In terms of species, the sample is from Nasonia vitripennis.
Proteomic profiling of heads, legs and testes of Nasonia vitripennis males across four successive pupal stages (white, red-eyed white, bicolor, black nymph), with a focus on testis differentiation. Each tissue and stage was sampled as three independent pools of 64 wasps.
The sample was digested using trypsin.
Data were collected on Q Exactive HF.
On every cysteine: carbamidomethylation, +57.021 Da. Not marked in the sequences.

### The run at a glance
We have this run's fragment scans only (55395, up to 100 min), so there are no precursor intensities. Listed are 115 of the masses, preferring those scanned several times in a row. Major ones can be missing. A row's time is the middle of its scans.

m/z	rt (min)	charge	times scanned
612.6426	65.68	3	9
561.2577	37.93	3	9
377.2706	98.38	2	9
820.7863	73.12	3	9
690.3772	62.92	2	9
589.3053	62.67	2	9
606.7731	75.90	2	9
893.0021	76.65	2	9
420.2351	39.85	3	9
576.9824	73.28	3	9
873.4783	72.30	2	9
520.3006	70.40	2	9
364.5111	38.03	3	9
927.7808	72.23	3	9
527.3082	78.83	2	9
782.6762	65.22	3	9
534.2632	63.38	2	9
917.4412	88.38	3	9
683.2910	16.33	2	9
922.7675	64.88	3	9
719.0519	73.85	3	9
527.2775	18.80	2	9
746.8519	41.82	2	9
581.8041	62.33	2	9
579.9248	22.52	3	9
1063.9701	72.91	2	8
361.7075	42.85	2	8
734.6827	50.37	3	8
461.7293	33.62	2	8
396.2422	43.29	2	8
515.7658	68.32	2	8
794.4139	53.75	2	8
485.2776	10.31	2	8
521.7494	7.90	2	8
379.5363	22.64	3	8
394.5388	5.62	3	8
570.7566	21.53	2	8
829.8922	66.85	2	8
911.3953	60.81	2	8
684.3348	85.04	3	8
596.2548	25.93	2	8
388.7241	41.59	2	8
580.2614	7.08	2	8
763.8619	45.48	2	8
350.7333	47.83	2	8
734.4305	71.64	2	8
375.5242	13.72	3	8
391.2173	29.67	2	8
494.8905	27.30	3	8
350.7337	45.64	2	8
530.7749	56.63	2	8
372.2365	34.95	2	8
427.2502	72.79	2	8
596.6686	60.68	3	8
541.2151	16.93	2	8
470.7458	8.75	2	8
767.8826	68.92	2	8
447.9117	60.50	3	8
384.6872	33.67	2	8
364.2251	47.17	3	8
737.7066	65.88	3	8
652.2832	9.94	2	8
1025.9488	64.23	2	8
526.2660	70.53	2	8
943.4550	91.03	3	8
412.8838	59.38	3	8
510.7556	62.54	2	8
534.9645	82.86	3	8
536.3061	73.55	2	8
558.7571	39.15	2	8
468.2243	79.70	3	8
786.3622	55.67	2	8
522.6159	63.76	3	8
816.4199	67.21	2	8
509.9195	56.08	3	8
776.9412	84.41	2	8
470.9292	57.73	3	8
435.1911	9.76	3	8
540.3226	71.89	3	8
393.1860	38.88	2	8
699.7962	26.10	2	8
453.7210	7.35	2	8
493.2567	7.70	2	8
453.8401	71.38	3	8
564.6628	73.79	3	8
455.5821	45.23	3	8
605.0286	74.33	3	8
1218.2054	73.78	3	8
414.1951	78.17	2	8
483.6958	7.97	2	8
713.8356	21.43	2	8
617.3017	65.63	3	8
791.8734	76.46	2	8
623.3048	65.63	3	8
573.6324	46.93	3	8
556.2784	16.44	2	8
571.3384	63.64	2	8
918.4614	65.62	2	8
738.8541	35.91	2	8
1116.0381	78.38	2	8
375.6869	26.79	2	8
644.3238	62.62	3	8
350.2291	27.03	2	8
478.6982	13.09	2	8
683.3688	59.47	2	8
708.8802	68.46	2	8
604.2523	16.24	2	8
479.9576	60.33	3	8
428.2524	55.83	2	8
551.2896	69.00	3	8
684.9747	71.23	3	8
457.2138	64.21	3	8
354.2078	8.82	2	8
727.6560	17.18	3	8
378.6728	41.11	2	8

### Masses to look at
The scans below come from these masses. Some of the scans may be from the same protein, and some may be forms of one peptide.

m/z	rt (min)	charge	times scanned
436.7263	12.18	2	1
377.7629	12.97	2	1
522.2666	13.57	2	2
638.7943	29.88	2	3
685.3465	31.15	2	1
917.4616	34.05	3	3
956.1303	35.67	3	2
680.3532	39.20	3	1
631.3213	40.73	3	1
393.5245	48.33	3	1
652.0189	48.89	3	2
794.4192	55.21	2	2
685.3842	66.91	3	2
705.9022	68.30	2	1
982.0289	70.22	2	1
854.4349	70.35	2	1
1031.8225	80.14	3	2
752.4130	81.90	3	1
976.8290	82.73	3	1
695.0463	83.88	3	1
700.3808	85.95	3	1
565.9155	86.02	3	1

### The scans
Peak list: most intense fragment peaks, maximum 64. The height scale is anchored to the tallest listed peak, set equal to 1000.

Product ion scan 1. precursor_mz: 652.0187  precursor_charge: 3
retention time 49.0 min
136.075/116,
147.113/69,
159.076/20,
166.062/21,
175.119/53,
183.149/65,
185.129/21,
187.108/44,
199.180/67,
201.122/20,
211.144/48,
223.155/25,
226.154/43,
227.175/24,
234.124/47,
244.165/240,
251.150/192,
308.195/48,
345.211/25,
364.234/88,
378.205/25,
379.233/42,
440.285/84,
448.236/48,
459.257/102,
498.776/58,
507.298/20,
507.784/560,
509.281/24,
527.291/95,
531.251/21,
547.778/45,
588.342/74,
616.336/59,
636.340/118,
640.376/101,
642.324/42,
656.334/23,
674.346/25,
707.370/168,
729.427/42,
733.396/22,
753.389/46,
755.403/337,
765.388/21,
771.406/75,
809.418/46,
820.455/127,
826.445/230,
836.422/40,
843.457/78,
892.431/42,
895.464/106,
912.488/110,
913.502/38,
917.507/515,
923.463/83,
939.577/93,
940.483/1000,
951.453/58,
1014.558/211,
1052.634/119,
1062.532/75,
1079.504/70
Peak assignments:
- y1 +K, 147.113
- y2 +P, 244.165
- y3 +T, 345.211
- y6 +GAY, 636.340
- y7 +A, 707.370
- y8 +L, 820.455
- y9 +P, 917.507
- y9(2+), 459.257
- y10 +P, 1014.558
- y10(2+), 507.784
- b4, 527.291
- b5 +I, 640.376
- b6 +D, 755.403
- b6(2+), 378.205
- b7 +A, 826.445
- b8 +N, 940.483
- y2-18, 226.154
- y10-18(2+), 498.776
- b4-18, 509.281
- b7-17, 809.418
- b8-17, 923.463
- b17-18(2+), 895.464
- a8, 912.488
- internal PL-28, 183.149
- internal LA, 185.129
- internal PL, 211.144
- internal PPL, 308.195
- internal PPLA, 379.233
- immonium Y, 136.075
Sequence: LRQEIDANPPLAGAYTPK - confident
From: Staphylococcal nuclease domain-containing protein 1 (A0A7M7H6T8)

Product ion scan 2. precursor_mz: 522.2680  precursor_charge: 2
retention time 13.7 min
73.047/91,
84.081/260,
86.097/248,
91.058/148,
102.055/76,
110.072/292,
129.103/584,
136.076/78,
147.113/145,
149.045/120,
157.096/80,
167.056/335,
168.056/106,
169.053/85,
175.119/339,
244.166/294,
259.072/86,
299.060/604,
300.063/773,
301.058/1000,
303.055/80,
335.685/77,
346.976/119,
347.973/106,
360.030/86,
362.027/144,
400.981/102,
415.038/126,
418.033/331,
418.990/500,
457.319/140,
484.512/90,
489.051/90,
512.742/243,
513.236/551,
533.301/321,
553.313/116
Peak assignments: no assignments
Sequence: unassigned

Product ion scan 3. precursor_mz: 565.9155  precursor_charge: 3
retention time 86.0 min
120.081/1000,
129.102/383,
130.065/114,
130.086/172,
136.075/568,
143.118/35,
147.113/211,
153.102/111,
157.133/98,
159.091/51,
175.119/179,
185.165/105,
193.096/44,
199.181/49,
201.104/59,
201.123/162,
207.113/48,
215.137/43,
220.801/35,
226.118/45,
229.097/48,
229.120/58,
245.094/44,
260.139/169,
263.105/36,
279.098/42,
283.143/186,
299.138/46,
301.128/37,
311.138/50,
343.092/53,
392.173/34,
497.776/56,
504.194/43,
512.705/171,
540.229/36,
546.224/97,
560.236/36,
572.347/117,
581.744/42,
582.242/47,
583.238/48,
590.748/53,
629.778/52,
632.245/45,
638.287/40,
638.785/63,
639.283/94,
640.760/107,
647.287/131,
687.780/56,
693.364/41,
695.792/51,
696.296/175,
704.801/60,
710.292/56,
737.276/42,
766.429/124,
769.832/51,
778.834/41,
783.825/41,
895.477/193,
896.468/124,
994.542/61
Peak assignments: no assignments
Sequence: unknown

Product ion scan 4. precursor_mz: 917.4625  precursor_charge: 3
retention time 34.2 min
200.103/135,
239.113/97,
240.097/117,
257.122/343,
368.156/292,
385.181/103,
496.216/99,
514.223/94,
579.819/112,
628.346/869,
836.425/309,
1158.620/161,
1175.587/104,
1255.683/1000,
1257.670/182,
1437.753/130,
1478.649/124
Peak assignments:
- y7, 836.425
- y10 +PPK, 1158.620
- y10(2+), 579.819
- y11 +P, 1255.683
- y11(2+), 628.346
- b2 +QQ, 257.122
- b3 +Q, 385.181
- y13-17, 1437.753
- b2-18, 239.113
- b2-17, 240.097
- b3-17, 368.156
- b4-17, 496.216
- b13-17, 1478.649
- internal QA, 200.103
- internal QQQE, 514.223
Sequence: QQQQQEQQQAAQAPPPKPCYGIVK - tentative
From: Staphylococcal nuclease domain-containing protein 1 (A0A7M7H6T8), if the peptide is right

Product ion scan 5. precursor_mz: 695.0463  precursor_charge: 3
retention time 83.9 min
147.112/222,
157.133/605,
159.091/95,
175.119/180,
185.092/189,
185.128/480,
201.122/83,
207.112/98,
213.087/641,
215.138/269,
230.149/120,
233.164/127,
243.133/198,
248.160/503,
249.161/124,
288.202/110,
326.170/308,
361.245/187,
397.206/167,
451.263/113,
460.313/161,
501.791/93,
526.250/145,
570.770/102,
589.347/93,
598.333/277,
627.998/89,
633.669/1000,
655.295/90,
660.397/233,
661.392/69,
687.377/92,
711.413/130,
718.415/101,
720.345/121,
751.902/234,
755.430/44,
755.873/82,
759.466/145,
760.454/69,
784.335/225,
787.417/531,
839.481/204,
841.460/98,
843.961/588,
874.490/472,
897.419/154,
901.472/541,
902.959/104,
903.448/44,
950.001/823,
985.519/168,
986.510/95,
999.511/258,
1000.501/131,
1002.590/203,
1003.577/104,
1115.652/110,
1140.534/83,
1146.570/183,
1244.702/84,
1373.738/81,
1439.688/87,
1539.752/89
Peak assignments:
- y1 +K, 147.112
- y2 +T, 248.160
- y3 +I, 361.245
- y4 +V, 460.313
- y5 +E, 589.347
- y6 +A, 660.397
- y7 +V, 759.466
- y8 +D, 874.490
- y9 +K, 1002.590
- y9(2+), 501.791
- y10 +L, 1115.652
- y11 +E, 1244.702
- y12 +E, 1373.738
- y12(2+), 687.377
- y13(2+) +E, 751.902
- y14(2+) +A, 787.417
- y15(2+) +L, 843.961
- y16(2+) +D, 901.472
- y17(2+) +P, 950.001
- y17(3+), 633.669
- y18(2+) +A, 985.519
- b2 +IA, 185.128
- b4 +PD, 397.206
- y2-18, 230.149
- a2, 157.133
- internal PD-28, 185.092
- internal PD, 213.087
- internal IT, 215.138
- internal EL, 243.133
- internal PDL, 326.170
- internal PDLAE, 526.250
- internal PDLAEE, 655.295
Sequence: IAPDLAEEELKDVAEVITK - confident
From: Dihydroorotate dehydrogenase (quinone), mitochondrial (100121476, A0A7M7G6G3)

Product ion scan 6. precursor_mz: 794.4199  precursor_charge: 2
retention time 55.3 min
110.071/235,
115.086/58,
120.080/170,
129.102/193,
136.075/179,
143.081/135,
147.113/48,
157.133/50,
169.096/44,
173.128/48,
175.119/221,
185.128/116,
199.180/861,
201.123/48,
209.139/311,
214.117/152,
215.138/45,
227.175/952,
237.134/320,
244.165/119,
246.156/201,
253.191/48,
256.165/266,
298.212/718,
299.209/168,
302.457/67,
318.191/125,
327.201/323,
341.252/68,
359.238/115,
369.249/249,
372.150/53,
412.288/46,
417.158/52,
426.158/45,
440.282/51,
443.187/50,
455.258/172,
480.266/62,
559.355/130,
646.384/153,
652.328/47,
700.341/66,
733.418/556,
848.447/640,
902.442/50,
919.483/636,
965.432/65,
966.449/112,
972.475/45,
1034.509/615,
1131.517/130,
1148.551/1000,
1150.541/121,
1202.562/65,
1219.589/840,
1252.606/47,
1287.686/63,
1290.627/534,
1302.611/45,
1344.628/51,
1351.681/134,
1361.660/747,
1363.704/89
Peak assignments:
- y1 +R, 175.119
- y2 +A, 246.156
- y3 +L, 359.238
- y5 +SL, 559.355
- y6 +S, 646.384
- y7 +S, 733.418
- y8 +D, 848.447
- y9 +A, 919.483
- y10 +D, 1034.509
- y11 +N, 1148.551
- y12 +A, 1219.589
- y13 +A, 1290.627
- y14 +A, 1361.660
- b2 +IL, 227.175
- b3 +A, 298.212
- b4 +A, 369.249
- b5 +A, 440.282
- y11-17, 1131.517
- y12-17, 1202.562
- y14-17, 1344.628
- b7-17, 652.328
- a2, 199.180
- a4, 341.252
- a5, 412.288
- internal AA-28, 115.086
- internal AA, 143.081
- internal LA-28, 157.133
- internal SL-28, 173.128
- internal LA, 185.128
- internal SL, 201.123
- internal AAA, 214.117
- internal LAA, 256.165
- internal LAAA, 327.201
- internal AAND, 372.150
Sequence: ILAAANDADSSSLLAR - confident
From: N-terminal acetyltransferase B complex subunit MDM20 homolog (A0A7M7LJT1)

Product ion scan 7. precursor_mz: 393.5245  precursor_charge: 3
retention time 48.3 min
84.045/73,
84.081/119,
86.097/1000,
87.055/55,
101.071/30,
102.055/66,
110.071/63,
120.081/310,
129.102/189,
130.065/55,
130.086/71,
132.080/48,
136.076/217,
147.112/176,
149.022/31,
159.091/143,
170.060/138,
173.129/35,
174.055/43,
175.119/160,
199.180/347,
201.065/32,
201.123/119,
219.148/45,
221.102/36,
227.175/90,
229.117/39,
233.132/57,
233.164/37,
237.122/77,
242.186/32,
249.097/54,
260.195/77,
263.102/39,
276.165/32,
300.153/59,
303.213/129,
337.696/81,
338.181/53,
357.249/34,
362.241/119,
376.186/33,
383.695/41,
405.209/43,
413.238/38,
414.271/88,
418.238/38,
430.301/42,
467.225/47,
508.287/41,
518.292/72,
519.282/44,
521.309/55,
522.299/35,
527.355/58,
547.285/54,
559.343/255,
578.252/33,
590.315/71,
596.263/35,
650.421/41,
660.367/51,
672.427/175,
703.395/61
Peak assignments: no assignments
Sequence: no peptide assigned

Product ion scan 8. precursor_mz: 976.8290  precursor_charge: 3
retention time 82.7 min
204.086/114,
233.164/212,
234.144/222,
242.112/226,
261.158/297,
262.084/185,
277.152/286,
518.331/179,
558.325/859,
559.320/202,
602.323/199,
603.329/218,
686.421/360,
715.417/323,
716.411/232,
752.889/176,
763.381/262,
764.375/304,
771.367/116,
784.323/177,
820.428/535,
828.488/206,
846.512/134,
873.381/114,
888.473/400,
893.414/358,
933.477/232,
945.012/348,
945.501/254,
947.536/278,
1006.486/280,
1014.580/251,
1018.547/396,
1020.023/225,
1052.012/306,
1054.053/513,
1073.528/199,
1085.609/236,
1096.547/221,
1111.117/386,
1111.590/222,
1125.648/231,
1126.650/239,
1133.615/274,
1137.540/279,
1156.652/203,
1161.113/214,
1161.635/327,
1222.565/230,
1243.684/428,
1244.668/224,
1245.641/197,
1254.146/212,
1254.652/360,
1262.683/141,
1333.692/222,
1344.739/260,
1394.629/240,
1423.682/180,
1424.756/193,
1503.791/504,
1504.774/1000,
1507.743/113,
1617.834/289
Peak assignments:
- y2 +SK, 234.144
- y5 +PNI, 558.325
- y6 +K, 686.421
- y9 +SQI, 1014.580
- y10 +A, 1085.609
- y11 +A, 1156.652
- y12 +S, 1243.684
- y13 +T, 1344.739
- y14 +C, 1504.774
- y14(2+), 752.889
- y15 +I, 1617.834
- y17(2+) +SA, 888.473
- y18(2+) +L, 945.012
- y19(2+) +F, 1018.547
- y20(2+) +A, 1054.053
- y22(2+) +TL, 1161.113
- y24(2+) +GE, 1254.146
- y24-17(2+), 1245.641
- b3-18, 242.112
- b9-18, 873.381
- y24(2+)+i, 1254.652
Sequence: ASTCGETLAFLSAICTSAASQIKPNISK as its M+2 isotope - confident
From: N-terminal acetyltransferase B complex subunit MDM20 homolog (A0A7M7LJT1)

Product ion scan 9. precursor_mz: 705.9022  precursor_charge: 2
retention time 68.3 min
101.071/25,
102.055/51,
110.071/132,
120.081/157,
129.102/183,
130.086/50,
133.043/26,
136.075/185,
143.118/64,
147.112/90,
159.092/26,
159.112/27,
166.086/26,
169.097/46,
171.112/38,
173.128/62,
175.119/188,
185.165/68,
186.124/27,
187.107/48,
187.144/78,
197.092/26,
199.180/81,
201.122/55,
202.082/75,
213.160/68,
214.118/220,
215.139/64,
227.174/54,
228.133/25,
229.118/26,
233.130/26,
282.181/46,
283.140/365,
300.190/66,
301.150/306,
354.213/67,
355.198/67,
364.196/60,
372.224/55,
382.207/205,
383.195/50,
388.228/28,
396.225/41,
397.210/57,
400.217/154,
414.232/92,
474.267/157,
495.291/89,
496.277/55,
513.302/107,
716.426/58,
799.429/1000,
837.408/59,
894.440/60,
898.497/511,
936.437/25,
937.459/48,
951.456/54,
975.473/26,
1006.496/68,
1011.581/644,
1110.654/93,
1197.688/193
Peak assignments:
- y1 +R, 175.119
- y4 +AVE, 474.267
- y7 +PLD, 799.429
- y8 +V, 898.497
- y9 +I, 1011.581
- y10 +V, 1110.654
- y11 +S, 1197.688
- b2 +VN, 214.118
- b3 +S, 301.150
- b4 +V, 400.217
- b5 +I, 513.302
- b2-17, 197.092
- b3-18, 283.140
- b4-18, 382.207
- b4-17, 383.195
- b5-18, 495.291
- b5-17, 496.277
- a2, 186.124
- a4, 372.224
- internal AV-28, 143.118
- internal SV-28, 159.112
- internal SV-18, 169.097
- internal AV, 171.112
- internal VI-28, 185.165
- internal SV, 187.107
- internal LD-28, 201.122
- internal NS, 202.082
- internal VI, 213.160
- internal LD, 229.118
- internal SVI-18, 282.181
- internal SVI, 300.190
- internal PLDA, 397.210
- internal NSVI, 414.232
- immonium E, 102.055
Sequence: VNSVIVPLDAVER - confident
From: N-terminal acetyltransferase B complex subunit MDM20 homolog (A0A7M7LJT1)

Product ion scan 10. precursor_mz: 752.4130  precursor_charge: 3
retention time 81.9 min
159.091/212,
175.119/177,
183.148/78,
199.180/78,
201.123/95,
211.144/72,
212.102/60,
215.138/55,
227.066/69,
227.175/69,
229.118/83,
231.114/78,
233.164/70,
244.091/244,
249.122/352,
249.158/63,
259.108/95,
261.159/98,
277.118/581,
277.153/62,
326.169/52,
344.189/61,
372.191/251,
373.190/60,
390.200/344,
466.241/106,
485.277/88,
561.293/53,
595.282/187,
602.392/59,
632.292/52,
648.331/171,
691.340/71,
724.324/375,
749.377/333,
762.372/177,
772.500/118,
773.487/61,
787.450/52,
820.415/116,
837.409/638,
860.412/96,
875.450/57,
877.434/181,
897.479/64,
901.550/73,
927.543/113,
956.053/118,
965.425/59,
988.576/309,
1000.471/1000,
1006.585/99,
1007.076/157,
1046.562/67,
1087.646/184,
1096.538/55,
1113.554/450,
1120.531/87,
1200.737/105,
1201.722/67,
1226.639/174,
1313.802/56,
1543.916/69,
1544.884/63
Peak assignments:
- y1 +R, 175.119
- y5, 602.392
- y7 +GL, 772.500
- y8 +E, 901.550
- y9 +S, 988.576
- y10 +V, 1087.646
- y11 +L, 1200.737
- y12 +L, 1313.802
- y14 +TE, 1543.916
- y17(2+) +PNV, 927.543
- y18(2+) +G, 956.053
- y19(2+) +T, 1006.585
- b2 +DQ, 244.091
- b2-17, 227.066
Sequence: DQTGPNVTELLVSEGLVTVKR - confident
From: Staphylococcal nuclease domain-containing protein 1 (A0A7M7H6T8)
Apparently also in the isolation window: EFLLYLEEYQR, charge 2, m/z 751.88; its peaks: b2 277.118, b3 390.200, y3 466.241, y4 595.282, y5 724.324, y6 837.409, y7 1000.471, y8 1113.554, y9 1226.639

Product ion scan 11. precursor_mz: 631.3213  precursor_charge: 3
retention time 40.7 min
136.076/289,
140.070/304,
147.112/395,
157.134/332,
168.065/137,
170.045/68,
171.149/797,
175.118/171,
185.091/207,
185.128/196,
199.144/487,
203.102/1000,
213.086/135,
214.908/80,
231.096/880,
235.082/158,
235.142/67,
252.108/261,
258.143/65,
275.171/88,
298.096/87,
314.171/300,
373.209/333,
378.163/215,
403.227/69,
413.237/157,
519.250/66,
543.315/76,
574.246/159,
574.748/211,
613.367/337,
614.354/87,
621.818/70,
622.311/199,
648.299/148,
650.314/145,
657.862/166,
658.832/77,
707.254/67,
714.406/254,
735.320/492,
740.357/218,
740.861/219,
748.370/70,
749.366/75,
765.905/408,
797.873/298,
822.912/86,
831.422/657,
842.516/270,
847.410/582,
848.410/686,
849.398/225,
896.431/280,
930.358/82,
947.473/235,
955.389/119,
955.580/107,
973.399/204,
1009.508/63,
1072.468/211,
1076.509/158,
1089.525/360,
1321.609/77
Peak assignments:
- y1 +K, 147.112
- y3 +PE, 373.209
- y5 +NY, 650.314
- y9, 1089.525
- y11(2+) +VQ, 658.832
- y12(2+) +Y, 740.357
- y13(2+) +D, 797.873
- y14(2+) +V, 847.410
- b2 +VV, 199.144
- b4 +VD, 413.237
- b11(2+), 621.818
- y2-18, 258.143
- y4-17, 519.250
- a2, 171.149
- internal VVD, 314.171
- internal VDY, 378.163
- immonium Y, 136.076
- y12(2+)+i, 740.861
Sequence: VVVDYVQPARDNYPEK - fairly confident
From: Staphylococcal nuclease domain-containing protein 1 (A0A7M7H6T8)

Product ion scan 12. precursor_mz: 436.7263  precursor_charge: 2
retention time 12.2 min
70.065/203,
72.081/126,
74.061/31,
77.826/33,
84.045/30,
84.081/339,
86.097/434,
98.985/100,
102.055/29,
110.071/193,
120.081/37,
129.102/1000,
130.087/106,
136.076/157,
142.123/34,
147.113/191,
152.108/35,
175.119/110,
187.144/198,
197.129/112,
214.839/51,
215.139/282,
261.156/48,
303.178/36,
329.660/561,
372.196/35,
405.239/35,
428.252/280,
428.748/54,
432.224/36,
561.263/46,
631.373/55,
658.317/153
Peak assignments:
- y1 +R, 175.119
- y2 +Q, 303.178
- y3 +E, 432.224
- y4 +E, 561.263
- y5 +P, 658.317
- y5(2+), 329.660
- b2 +LT, 215.139
- b2-18, 197.129
- a2, 187.144
- immonium P, 70.065
- immonium T, 74.061
- immonium E-18, 84.045
- immonium L/I, 86.097
- immonium E, 102.055
Sequence: LTPEEQR - fairly confident
From: OCIA domain-containing protein (100120095, A0A7M7HCJ4)

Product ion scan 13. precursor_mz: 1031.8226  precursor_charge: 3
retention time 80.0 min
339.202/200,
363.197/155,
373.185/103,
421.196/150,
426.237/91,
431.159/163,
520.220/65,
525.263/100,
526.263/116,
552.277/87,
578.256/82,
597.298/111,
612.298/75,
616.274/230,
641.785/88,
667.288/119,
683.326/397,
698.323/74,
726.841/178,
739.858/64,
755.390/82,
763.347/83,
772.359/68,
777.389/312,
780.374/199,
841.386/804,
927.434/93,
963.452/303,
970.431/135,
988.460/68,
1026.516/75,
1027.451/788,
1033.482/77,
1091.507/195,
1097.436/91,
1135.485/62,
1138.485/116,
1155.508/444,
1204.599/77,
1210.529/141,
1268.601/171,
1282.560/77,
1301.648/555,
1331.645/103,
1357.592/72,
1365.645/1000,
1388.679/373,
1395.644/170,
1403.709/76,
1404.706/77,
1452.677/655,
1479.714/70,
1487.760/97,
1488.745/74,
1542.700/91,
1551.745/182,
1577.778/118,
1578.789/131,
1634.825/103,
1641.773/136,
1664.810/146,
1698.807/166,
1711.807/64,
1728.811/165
Peak assignments: no assignments
Sequence: none found

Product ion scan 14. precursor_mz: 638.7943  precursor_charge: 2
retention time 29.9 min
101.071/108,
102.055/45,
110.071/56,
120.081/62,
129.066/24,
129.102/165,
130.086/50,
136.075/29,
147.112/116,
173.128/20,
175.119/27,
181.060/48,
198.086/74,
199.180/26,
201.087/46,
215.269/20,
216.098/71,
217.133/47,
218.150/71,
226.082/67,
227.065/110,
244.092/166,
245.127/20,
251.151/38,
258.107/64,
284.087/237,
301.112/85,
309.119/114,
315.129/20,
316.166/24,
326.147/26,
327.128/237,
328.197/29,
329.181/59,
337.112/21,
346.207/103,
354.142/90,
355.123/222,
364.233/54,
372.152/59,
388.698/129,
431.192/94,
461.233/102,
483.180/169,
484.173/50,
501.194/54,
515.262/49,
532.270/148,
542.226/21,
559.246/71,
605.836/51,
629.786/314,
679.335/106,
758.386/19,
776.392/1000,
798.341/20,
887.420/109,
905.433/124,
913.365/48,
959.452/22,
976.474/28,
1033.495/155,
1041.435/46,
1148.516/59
Peak assignments:
- y1 +K, 147.112
- y2 +A, 218.150
- y3 +Q, 346.207
- y4 +D, 461.233
- y5 +A, 532.270
- y6 +F, 679.335
- y7 +P, 776.392
- y7(2+), 388.698
- y8 +E, 905.433
- y9 +A, 976.474
- y10 +G, 1033.495
- y11 +D, 1148.516
- b2 +QD, 244.092
- b3 +G, 301.112
- b4 +A, 372.152
- b5 +E, 501.194
- y1-18, 129.102
- y1-17, 130.086
- y3-18, 328.197
- y3-17, 329.181
- y7-18, 758.386
- y8-18, 887.420
- y9-17, 959.452
- b2-18, 226.082
- b2-17, 227.065
- b3-17, 284.087
- b4-18, 354.142
- b4-17, 355.123
- b5-18, 483.180
- b5-17, 484.173
- b8-18, 798.341
- b9-18, 913.365
- b10-18, 1041.435
- a1, 101.071
- a2, 216.098
- precursor-18(2+), 629.786
- internal GA, 129.066
- internal AE, 201.087
- internal PF-28, 217.133
- internal PF, 245.127
- internal GAE, 258.107
- internal ADQ, 315.129
- internal PFA, 316.166
- internal PFAD, 431.192
- internal PFADQ, 559.246
- immonium E, 102.055
- immonium F, 120.081
Sequence: QDGAEPFADQAK - confident
From: Staphylococcal nuclease domain-containing protein 1 (A0A7M7H6T8)

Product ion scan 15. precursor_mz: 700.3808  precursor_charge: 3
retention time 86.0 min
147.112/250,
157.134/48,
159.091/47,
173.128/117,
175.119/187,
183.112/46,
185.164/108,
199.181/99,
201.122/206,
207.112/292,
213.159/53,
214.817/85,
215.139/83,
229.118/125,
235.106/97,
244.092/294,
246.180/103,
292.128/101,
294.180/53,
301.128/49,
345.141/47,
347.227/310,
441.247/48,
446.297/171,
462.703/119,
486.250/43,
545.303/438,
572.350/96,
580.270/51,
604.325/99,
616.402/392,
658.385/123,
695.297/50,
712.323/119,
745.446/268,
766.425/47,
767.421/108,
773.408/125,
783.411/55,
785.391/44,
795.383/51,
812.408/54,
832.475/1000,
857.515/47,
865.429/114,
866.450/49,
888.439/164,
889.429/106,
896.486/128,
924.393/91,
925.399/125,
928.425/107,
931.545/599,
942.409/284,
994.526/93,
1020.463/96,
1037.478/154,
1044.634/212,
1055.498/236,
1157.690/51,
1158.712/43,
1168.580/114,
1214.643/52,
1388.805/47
Compared with scan 10, this peptide measures about 156.10 Da lighter. Recurring here: scan 10's b2. Moved by the same mass: scan 10's y5 to 446.297 (y4 here), y7 to 616.402 (y6 here), y8 to 745.446 (y7 here), y9 to 832.475 (y8 here), y10 to 931.545 (y9 here).
Peak assignments:
- y1 +K, 147.112
- y2 +V, 246.180
- y3 +T, 347.227
- y4 +V, 446.297
- y6 +GL, 616.402
- y7 +E, 745.446
- y8 +S, 832.475
- y9 +V, 931.545
- y10 +L, 1044.634
- b2 +DQ, 244.092
- b3 +T, 345.141
- b7, 712.323
- b9 +TE, 942.409
- b10 +L, 1055.498
- b11 +L, 1168.580
- y4-17(2+), 215.139
- b7-17, 695.297
- b9-18, 924.393
- b9-17, 925.399
- b10-18, 1037.478
- internal VT-28, 173.128
- internal VT-18, 183.112
- internal LV-28, 185.164
- internal VT, 201.122
- internal LV, 213.159
Sequence: DQTGPNVTELLVSEGLVTVK - confident
From: Staphylococcal nuclease domain-containing protein 1 (A0A7M7H6T8)

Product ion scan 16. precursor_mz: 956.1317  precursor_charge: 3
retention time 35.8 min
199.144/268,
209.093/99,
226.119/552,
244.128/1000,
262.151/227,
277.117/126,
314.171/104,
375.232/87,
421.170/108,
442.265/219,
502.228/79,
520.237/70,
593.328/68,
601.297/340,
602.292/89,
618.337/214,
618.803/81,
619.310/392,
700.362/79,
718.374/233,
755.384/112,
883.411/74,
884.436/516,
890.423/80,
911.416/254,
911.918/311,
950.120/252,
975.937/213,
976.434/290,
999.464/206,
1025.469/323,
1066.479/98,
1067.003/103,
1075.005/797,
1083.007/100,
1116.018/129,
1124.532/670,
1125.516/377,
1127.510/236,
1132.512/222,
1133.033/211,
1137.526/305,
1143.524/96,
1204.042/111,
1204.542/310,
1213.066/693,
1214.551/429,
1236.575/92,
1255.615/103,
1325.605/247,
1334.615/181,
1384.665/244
Peak assignments: no assignments
Sequence: no peptide assigned

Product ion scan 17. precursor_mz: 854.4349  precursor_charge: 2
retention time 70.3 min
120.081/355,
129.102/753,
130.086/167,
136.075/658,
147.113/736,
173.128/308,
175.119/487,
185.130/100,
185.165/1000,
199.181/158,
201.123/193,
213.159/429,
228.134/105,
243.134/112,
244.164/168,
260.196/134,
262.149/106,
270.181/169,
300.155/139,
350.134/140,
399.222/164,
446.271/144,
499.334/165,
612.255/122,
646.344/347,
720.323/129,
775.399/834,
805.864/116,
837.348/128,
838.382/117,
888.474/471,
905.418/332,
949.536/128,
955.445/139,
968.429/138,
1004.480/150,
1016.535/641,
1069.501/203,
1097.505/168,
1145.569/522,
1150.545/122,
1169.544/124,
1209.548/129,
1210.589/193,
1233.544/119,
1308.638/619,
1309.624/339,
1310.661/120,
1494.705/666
Peak assignments: no assignments
Sequence: unidentified

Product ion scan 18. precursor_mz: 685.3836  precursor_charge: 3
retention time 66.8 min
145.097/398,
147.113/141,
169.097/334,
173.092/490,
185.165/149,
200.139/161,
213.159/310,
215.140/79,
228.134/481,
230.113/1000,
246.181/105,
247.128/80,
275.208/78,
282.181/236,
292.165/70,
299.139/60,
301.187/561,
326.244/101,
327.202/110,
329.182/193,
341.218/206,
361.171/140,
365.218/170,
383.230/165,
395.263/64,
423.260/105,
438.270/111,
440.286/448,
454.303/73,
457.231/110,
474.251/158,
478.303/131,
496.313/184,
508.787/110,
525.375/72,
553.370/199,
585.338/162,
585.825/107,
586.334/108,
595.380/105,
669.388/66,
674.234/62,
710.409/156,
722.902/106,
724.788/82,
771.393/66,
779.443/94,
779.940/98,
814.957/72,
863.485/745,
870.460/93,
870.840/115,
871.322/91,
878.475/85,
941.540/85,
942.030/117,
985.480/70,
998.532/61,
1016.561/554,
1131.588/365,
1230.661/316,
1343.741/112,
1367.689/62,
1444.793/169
Peak assignments:
- y1 +K, 147.113
- y2 +V, 246.181
- y9, 1016.561
- y9(2+), 508.787
- y10 +D, 1131.588
- y11 +V, 1230.661
- y12 +L, 1343.741
- y13 +T, 1444.793
- y13(2+), 722.902
- y14(2+) +I, 779.443
- y15(2+) +A, 814.957
- y16(2+) +P, 863.485
- b2 +TA, 173.092
- b3 +G, 230.113
- b4 +V, 329.182
- a2, 145.097
- a4, 301.187
- internal PA, 169.097
- internal LV-28, 185.165
- internal LV, 213.159
- internal IT, 215.140
- internal AGV, 228.134
- internal PAI, 282.181
- internal PAIT, 383.230
- internal EDIV, 457.231
- internal PAITL, 496.313
- internal PAITLV, 595.380
- y14(2+)+i, 779.940
Sequence: TAGVPAITLVDPTSKEDIVK - confident
From: Staphylococcal nuclease domain-containing protein 1 (A0A7M7H6T8)

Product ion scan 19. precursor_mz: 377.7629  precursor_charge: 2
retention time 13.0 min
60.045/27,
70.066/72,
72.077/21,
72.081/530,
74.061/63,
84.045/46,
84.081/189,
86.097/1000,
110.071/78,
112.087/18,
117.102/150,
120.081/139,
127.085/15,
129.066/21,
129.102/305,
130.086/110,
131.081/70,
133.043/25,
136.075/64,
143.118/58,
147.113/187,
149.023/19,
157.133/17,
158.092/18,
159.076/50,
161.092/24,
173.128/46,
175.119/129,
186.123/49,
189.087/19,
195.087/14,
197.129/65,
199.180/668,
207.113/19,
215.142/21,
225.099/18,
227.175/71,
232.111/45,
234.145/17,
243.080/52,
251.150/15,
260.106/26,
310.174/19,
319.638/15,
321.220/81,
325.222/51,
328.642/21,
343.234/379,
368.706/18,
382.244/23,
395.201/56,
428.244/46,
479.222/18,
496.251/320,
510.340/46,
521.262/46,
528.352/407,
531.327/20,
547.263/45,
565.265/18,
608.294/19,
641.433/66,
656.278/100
Peak assignments:
- y1 +K, 147.113
- y3 +PV, 343.234
- y5 +GK, 528.352
- y6 +I, 641.433
- y6(2+), 321.220
- b2 +LI, 227.175
- y1-18, 129.102
- y1-17, 130.086
- y3-18, 325.222
- a2, 199.180
- internal GK, 186.123
- internal PV, 197.129
- internal GKPV, 382.244
- immonium P, 70.066
- immonium V, 72.081
- immonium K-17, 84.081
- immonium L/I, 86.097
Sequence: LIGKPVK - leaning
From: Staphylococcal nuclease domain-containing protein 1 (A0A7M7H6T8), if the peptide is right

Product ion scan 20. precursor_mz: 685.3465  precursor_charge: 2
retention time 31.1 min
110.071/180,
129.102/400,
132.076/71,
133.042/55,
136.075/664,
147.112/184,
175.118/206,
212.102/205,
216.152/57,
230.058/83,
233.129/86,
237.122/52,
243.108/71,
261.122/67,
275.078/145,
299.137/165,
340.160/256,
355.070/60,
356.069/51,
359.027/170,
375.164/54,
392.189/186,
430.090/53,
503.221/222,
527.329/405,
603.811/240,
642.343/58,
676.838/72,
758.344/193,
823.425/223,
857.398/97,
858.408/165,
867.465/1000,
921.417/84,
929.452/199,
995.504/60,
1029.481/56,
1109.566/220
Peak assignments:
- y1 +R, 175.118
- y5, 527.329
- y8 +PQD, 867.465
- y10 +NQ, 1109.566
- y11(2+) +P, 603.811
- b2 +YP, 261.122
- b3 +N, 375.164
- b4 +Q, 503.221
- b2-18, 243.108
- a2, 233.129
- precursor-17(2+), 676.838
- internal PN, 212.102
- internal PNQ, 340.160
- immonium Y, 136.075
Sequence: YPNQPQDGPVVR - confident
From: OCIA domain-containing protein (100120095, A0A7M7HCJ4)

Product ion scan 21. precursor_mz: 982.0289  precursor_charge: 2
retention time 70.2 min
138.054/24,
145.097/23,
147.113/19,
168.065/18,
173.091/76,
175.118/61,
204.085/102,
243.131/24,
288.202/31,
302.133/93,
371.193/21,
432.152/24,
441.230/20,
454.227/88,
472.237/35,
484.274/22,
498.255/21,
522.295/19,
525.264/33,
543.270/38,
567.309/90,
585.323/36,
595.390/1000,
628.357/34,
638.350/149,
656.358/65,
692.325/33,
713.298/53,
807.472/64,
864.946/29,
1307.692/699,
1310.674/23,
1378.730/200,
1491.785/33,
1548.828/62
Peak assignments:
- y1 +R, 175.118
- y2 +L, 288.202
- y5 +PPI, 595.390
- y7 +PD, 807.472
- y12, 1307.692
- y13 +A, 1378.730
- y15 +GL, 1548.828
- b2 +TA, 173.091
- b3 +E, 302.133
- b5 +LG, 472.237
- b6 +L, 585.323
- b7 +A, 656.358
- b5-18, 454.227
- b6-18, 567.309
- b7-18, 638.350
- a2, 145.097
- internal EL, 243.131
- internal AELG, 371.193
Sequence: TAELGLAPSQSTPDPPILR - confident
From: Dihydroorotate dehydrogenase (quinone), mitochondrial (100121476, A0A7M7G6G3)

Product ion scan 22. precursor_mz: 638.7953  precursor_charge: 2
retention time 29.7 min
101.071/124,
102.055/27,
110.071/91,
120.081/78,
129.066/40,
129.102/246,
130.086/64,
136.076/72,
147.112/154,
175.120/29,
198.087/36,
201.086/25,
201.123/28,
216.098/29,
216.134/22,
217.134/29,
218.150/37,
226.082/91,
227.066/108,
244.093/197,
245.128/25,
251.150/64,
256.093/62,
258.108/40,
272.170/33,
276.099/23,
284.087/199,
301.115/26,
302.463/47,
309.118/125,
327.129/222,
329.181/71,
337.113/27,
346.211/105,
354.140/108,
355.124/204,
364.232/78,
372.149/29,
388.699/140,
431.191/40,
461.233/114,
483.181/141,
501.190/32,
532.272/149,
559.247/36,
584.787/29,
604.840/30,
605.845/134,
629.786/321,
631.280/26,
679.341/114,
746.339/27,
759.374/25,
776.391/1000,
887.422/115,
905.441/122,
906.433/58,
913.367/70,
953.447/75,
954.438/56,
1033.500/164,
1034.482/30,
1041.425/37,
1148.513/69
The same precursor as scan 14 and at about the same time. Recurring here: that scan's y4, y5, y6, y7, y7(2+), y8, y10 and y11.
Peak assignments:
- y1 +K, 147.112
- y2 +A, 218.150
- y3 +Q, 346.211
- y4 +D, 461.233
- y5 +A, 532.272
- y6 +F, 679.341
- y7 +P, 776.391
- y7(2+), 388.699
- y8 +E, 905.441
- y10 +GA, 1033.500
- y11 +D, 1148.513
- b2 +QD, 244.093
- b3 +G, 301.115
- b4 +A, 372.149
- b5 +E, 501.190
- y1-18, 129.102
- y1-17, 130.086
- y2-17, 201.123
- y3-17, 329.181
- y7-17, 759.374
- y8-18, 887.422
- b2-18, 226.082
- b2-17, 227.066
- b3-17, 284.087
- b4-18, 354.140
- b4-17, 355.124
- b5-18, 483.181
- b9-18, 913.367
- b10-18, 1041.425
- a1, 101.071
- a2, 216.098
- precursor-18(2+), 629.786
- internal GA, 129.066
- internal AE, 201.086
- internal PF-28, 217.134
- internal PF, 245.128
- internal GAE, 258.108
- internal PFAD, 431.191
- internal PFADQ, 559.247
- immonium E, 102.055
- immonium F, 120.081
Sequence: QDGAEPFADQAK - confident
From: Staphylococcal nuclease domain-containing protein 1 (A0A7M7H6T8)

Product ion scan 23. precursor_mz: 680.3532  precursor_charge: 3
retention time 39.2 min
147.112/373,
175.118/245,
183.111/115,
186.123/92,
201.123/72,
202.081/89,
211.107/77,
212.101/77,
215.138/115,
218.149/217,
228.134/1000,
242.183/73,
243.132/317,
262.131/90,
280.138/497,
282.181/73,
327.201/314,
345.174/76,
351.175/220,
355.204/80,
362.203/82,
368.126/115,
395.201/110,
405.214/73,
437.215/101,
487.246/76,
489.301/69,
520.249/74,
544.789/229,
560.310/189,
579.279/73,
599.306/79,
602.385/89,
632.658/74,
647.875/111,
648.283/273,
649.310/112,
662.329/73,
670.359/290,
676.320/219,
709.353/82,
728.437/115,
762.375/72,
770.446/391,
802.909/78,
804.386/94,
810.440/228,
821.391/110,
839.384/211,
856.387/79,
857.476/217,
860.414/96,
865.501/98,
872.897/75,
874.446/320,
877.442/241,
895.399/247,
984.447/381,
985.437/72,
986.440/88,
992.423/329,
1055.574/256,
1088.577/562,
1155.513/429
Peak assignments:
- y1 +R, 175.118
- y6, 560.310
- y8 +PL, 770.446
- y9 +S, 857.476
- y11 +PT, 1055.574
- b3 +RPT, 355.204
- b6 +PQE, 709.353
- b7 +M[Oxidation], 856.387
- b8 +Q, 984.447
Sequence: RPTPQEM[Oxidation]QPTSPLGTIGGR - fairly confident
From: OCIA domain-containing protein (100120095, A0A7M7HCJ4)
Apparently also in the isolation window: AAHALDNKQPNGSMLASIAK, charge 3, m/z 679.69; its peaks: y1 147.112, y2 218.149, b3 280.138, b4 351.175, y5 489.301, b6 579.279, y6 602.385

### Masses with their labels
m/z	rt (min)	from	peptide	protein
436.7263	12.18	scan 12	LTPEEQR	OCIA domain-containing protein (A0A7M7HCJ4)
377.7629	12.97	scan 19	LIGKPVK (uncertain)	Staphylococcal nuclease domain-containing protein 1 (A0A7M7H6T8), if the peptide is right
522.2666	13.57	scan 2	not assigned	-
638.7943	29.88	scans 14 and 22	QDGAEPFADQAK	Staphylococcal nuclease domain-containing protein 1 (A0A7M7H6T8)
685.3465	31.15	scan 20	YPNQPQDGPVVR	OCIA domain-containing protein (A0A7M7HCJ4)
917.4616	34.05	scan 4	QQQQQEQQQAAQAPPPKPCYGIVK (uncertain)	Staphylococcal nuclease domain-containing protein 1 (A0A7M7H6T8), if the peptide is right
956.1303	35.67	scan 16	not assigned	-
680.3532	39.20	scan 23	RPTPQEM[Oxidation]QPTSPLGTIGGR	OCIA domain-containing protein (A0A7M7HCJ4)
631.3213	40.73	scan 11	VVVDYVQPARDNYPEK	Staphylococcal nuclease domain-containing protein 1 (A0A7M7H6T8)
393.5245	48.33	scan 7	not assigned	-
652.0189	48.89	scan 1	LRQEIDANPPLAGAYTPK	Staphylococcal nuclease domain-containing protein 1 (A0A7M7H6T8)
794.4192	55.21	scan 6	ILAAANDADSSSLLAR	N-terminal acetyltransferase B complex subunit MDM20 homolog (A0A7M7LJT1)
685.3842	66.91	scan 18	TAGVPAITLVDPTSKEDIVK	Staphylococcal nuclease domain-containing protein 1 (A0A7M7H6T8)
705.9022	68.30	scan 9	VNSVIVPLDAVER	N-terminal acetyltransferase B complex subunit MDM20 homolog (A0A7M7LJT1)
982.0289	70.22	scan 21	TAELGLAPSQSTPDPPILR	Dihydroorotate dehydrogenase (quinone), mitochondrial (A0A7M7G6G3)
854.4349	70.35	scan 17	not assigned	-
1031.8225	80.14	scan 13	not assigned	-
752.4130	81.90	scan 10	DQTGPNVTELLVSEGLVTVKR	Staphylococcal nuclease domain-containing protein 1 (A0A7M7H6T8)
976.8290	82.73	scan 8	ASTCGETLAFLSAICTSAASQIKPNISK as its M+2 isotope	N-terminal acetyltransferase B complex subunit MDM20 homolog (A0A7M7LJT1)
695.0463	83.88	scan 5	IAPDLAEEELKDVAEVITK	Dihydroorotate dehydrogenase (quinone), mitochondrial (A0A7M7G6G3)
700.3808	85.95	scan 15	DQTGPNVTELLVSEGLVTVK	Staphylococcal nuclease domain-containing protein 1 (A0A7M7H6T8)
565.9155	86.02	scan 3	not assigned	-

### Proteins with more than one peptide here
- Scans 1, 10, 11, 14, 15, 18 and 22: 6 peptides of Staphylococcal nuclease domain-containing protein 1 (A0A7M7H6T8). These scans cover residues 118-138, 234-245, 414-429, 710-727 and 829-848 of its 905 residues. Scans 4 and 19 may belong here too.
- Scans 5 and 21: 2 peptides of Dihydroorotate dehydrogenase (quinone), mitochondrial (100121476, A0A7M7G6G3). These scans cover residues 66-84 and 254-272 of its 399 residues.
- Scans 6, 8 and 9: 3 peptides of N-terminal acetyltransferase B complex subunit MDM20 homolog (A0A7M7LJT1). These scans cover residues 670-685, 713-725 and 786-813 of its 907 residues.
- Scans 12, 20 and 23: 3 peptides of OCIA domain-containing protein (100120095, A0A7M7HCJ4). These scans cover residues 24-30 and 211-241 of its 251 residues.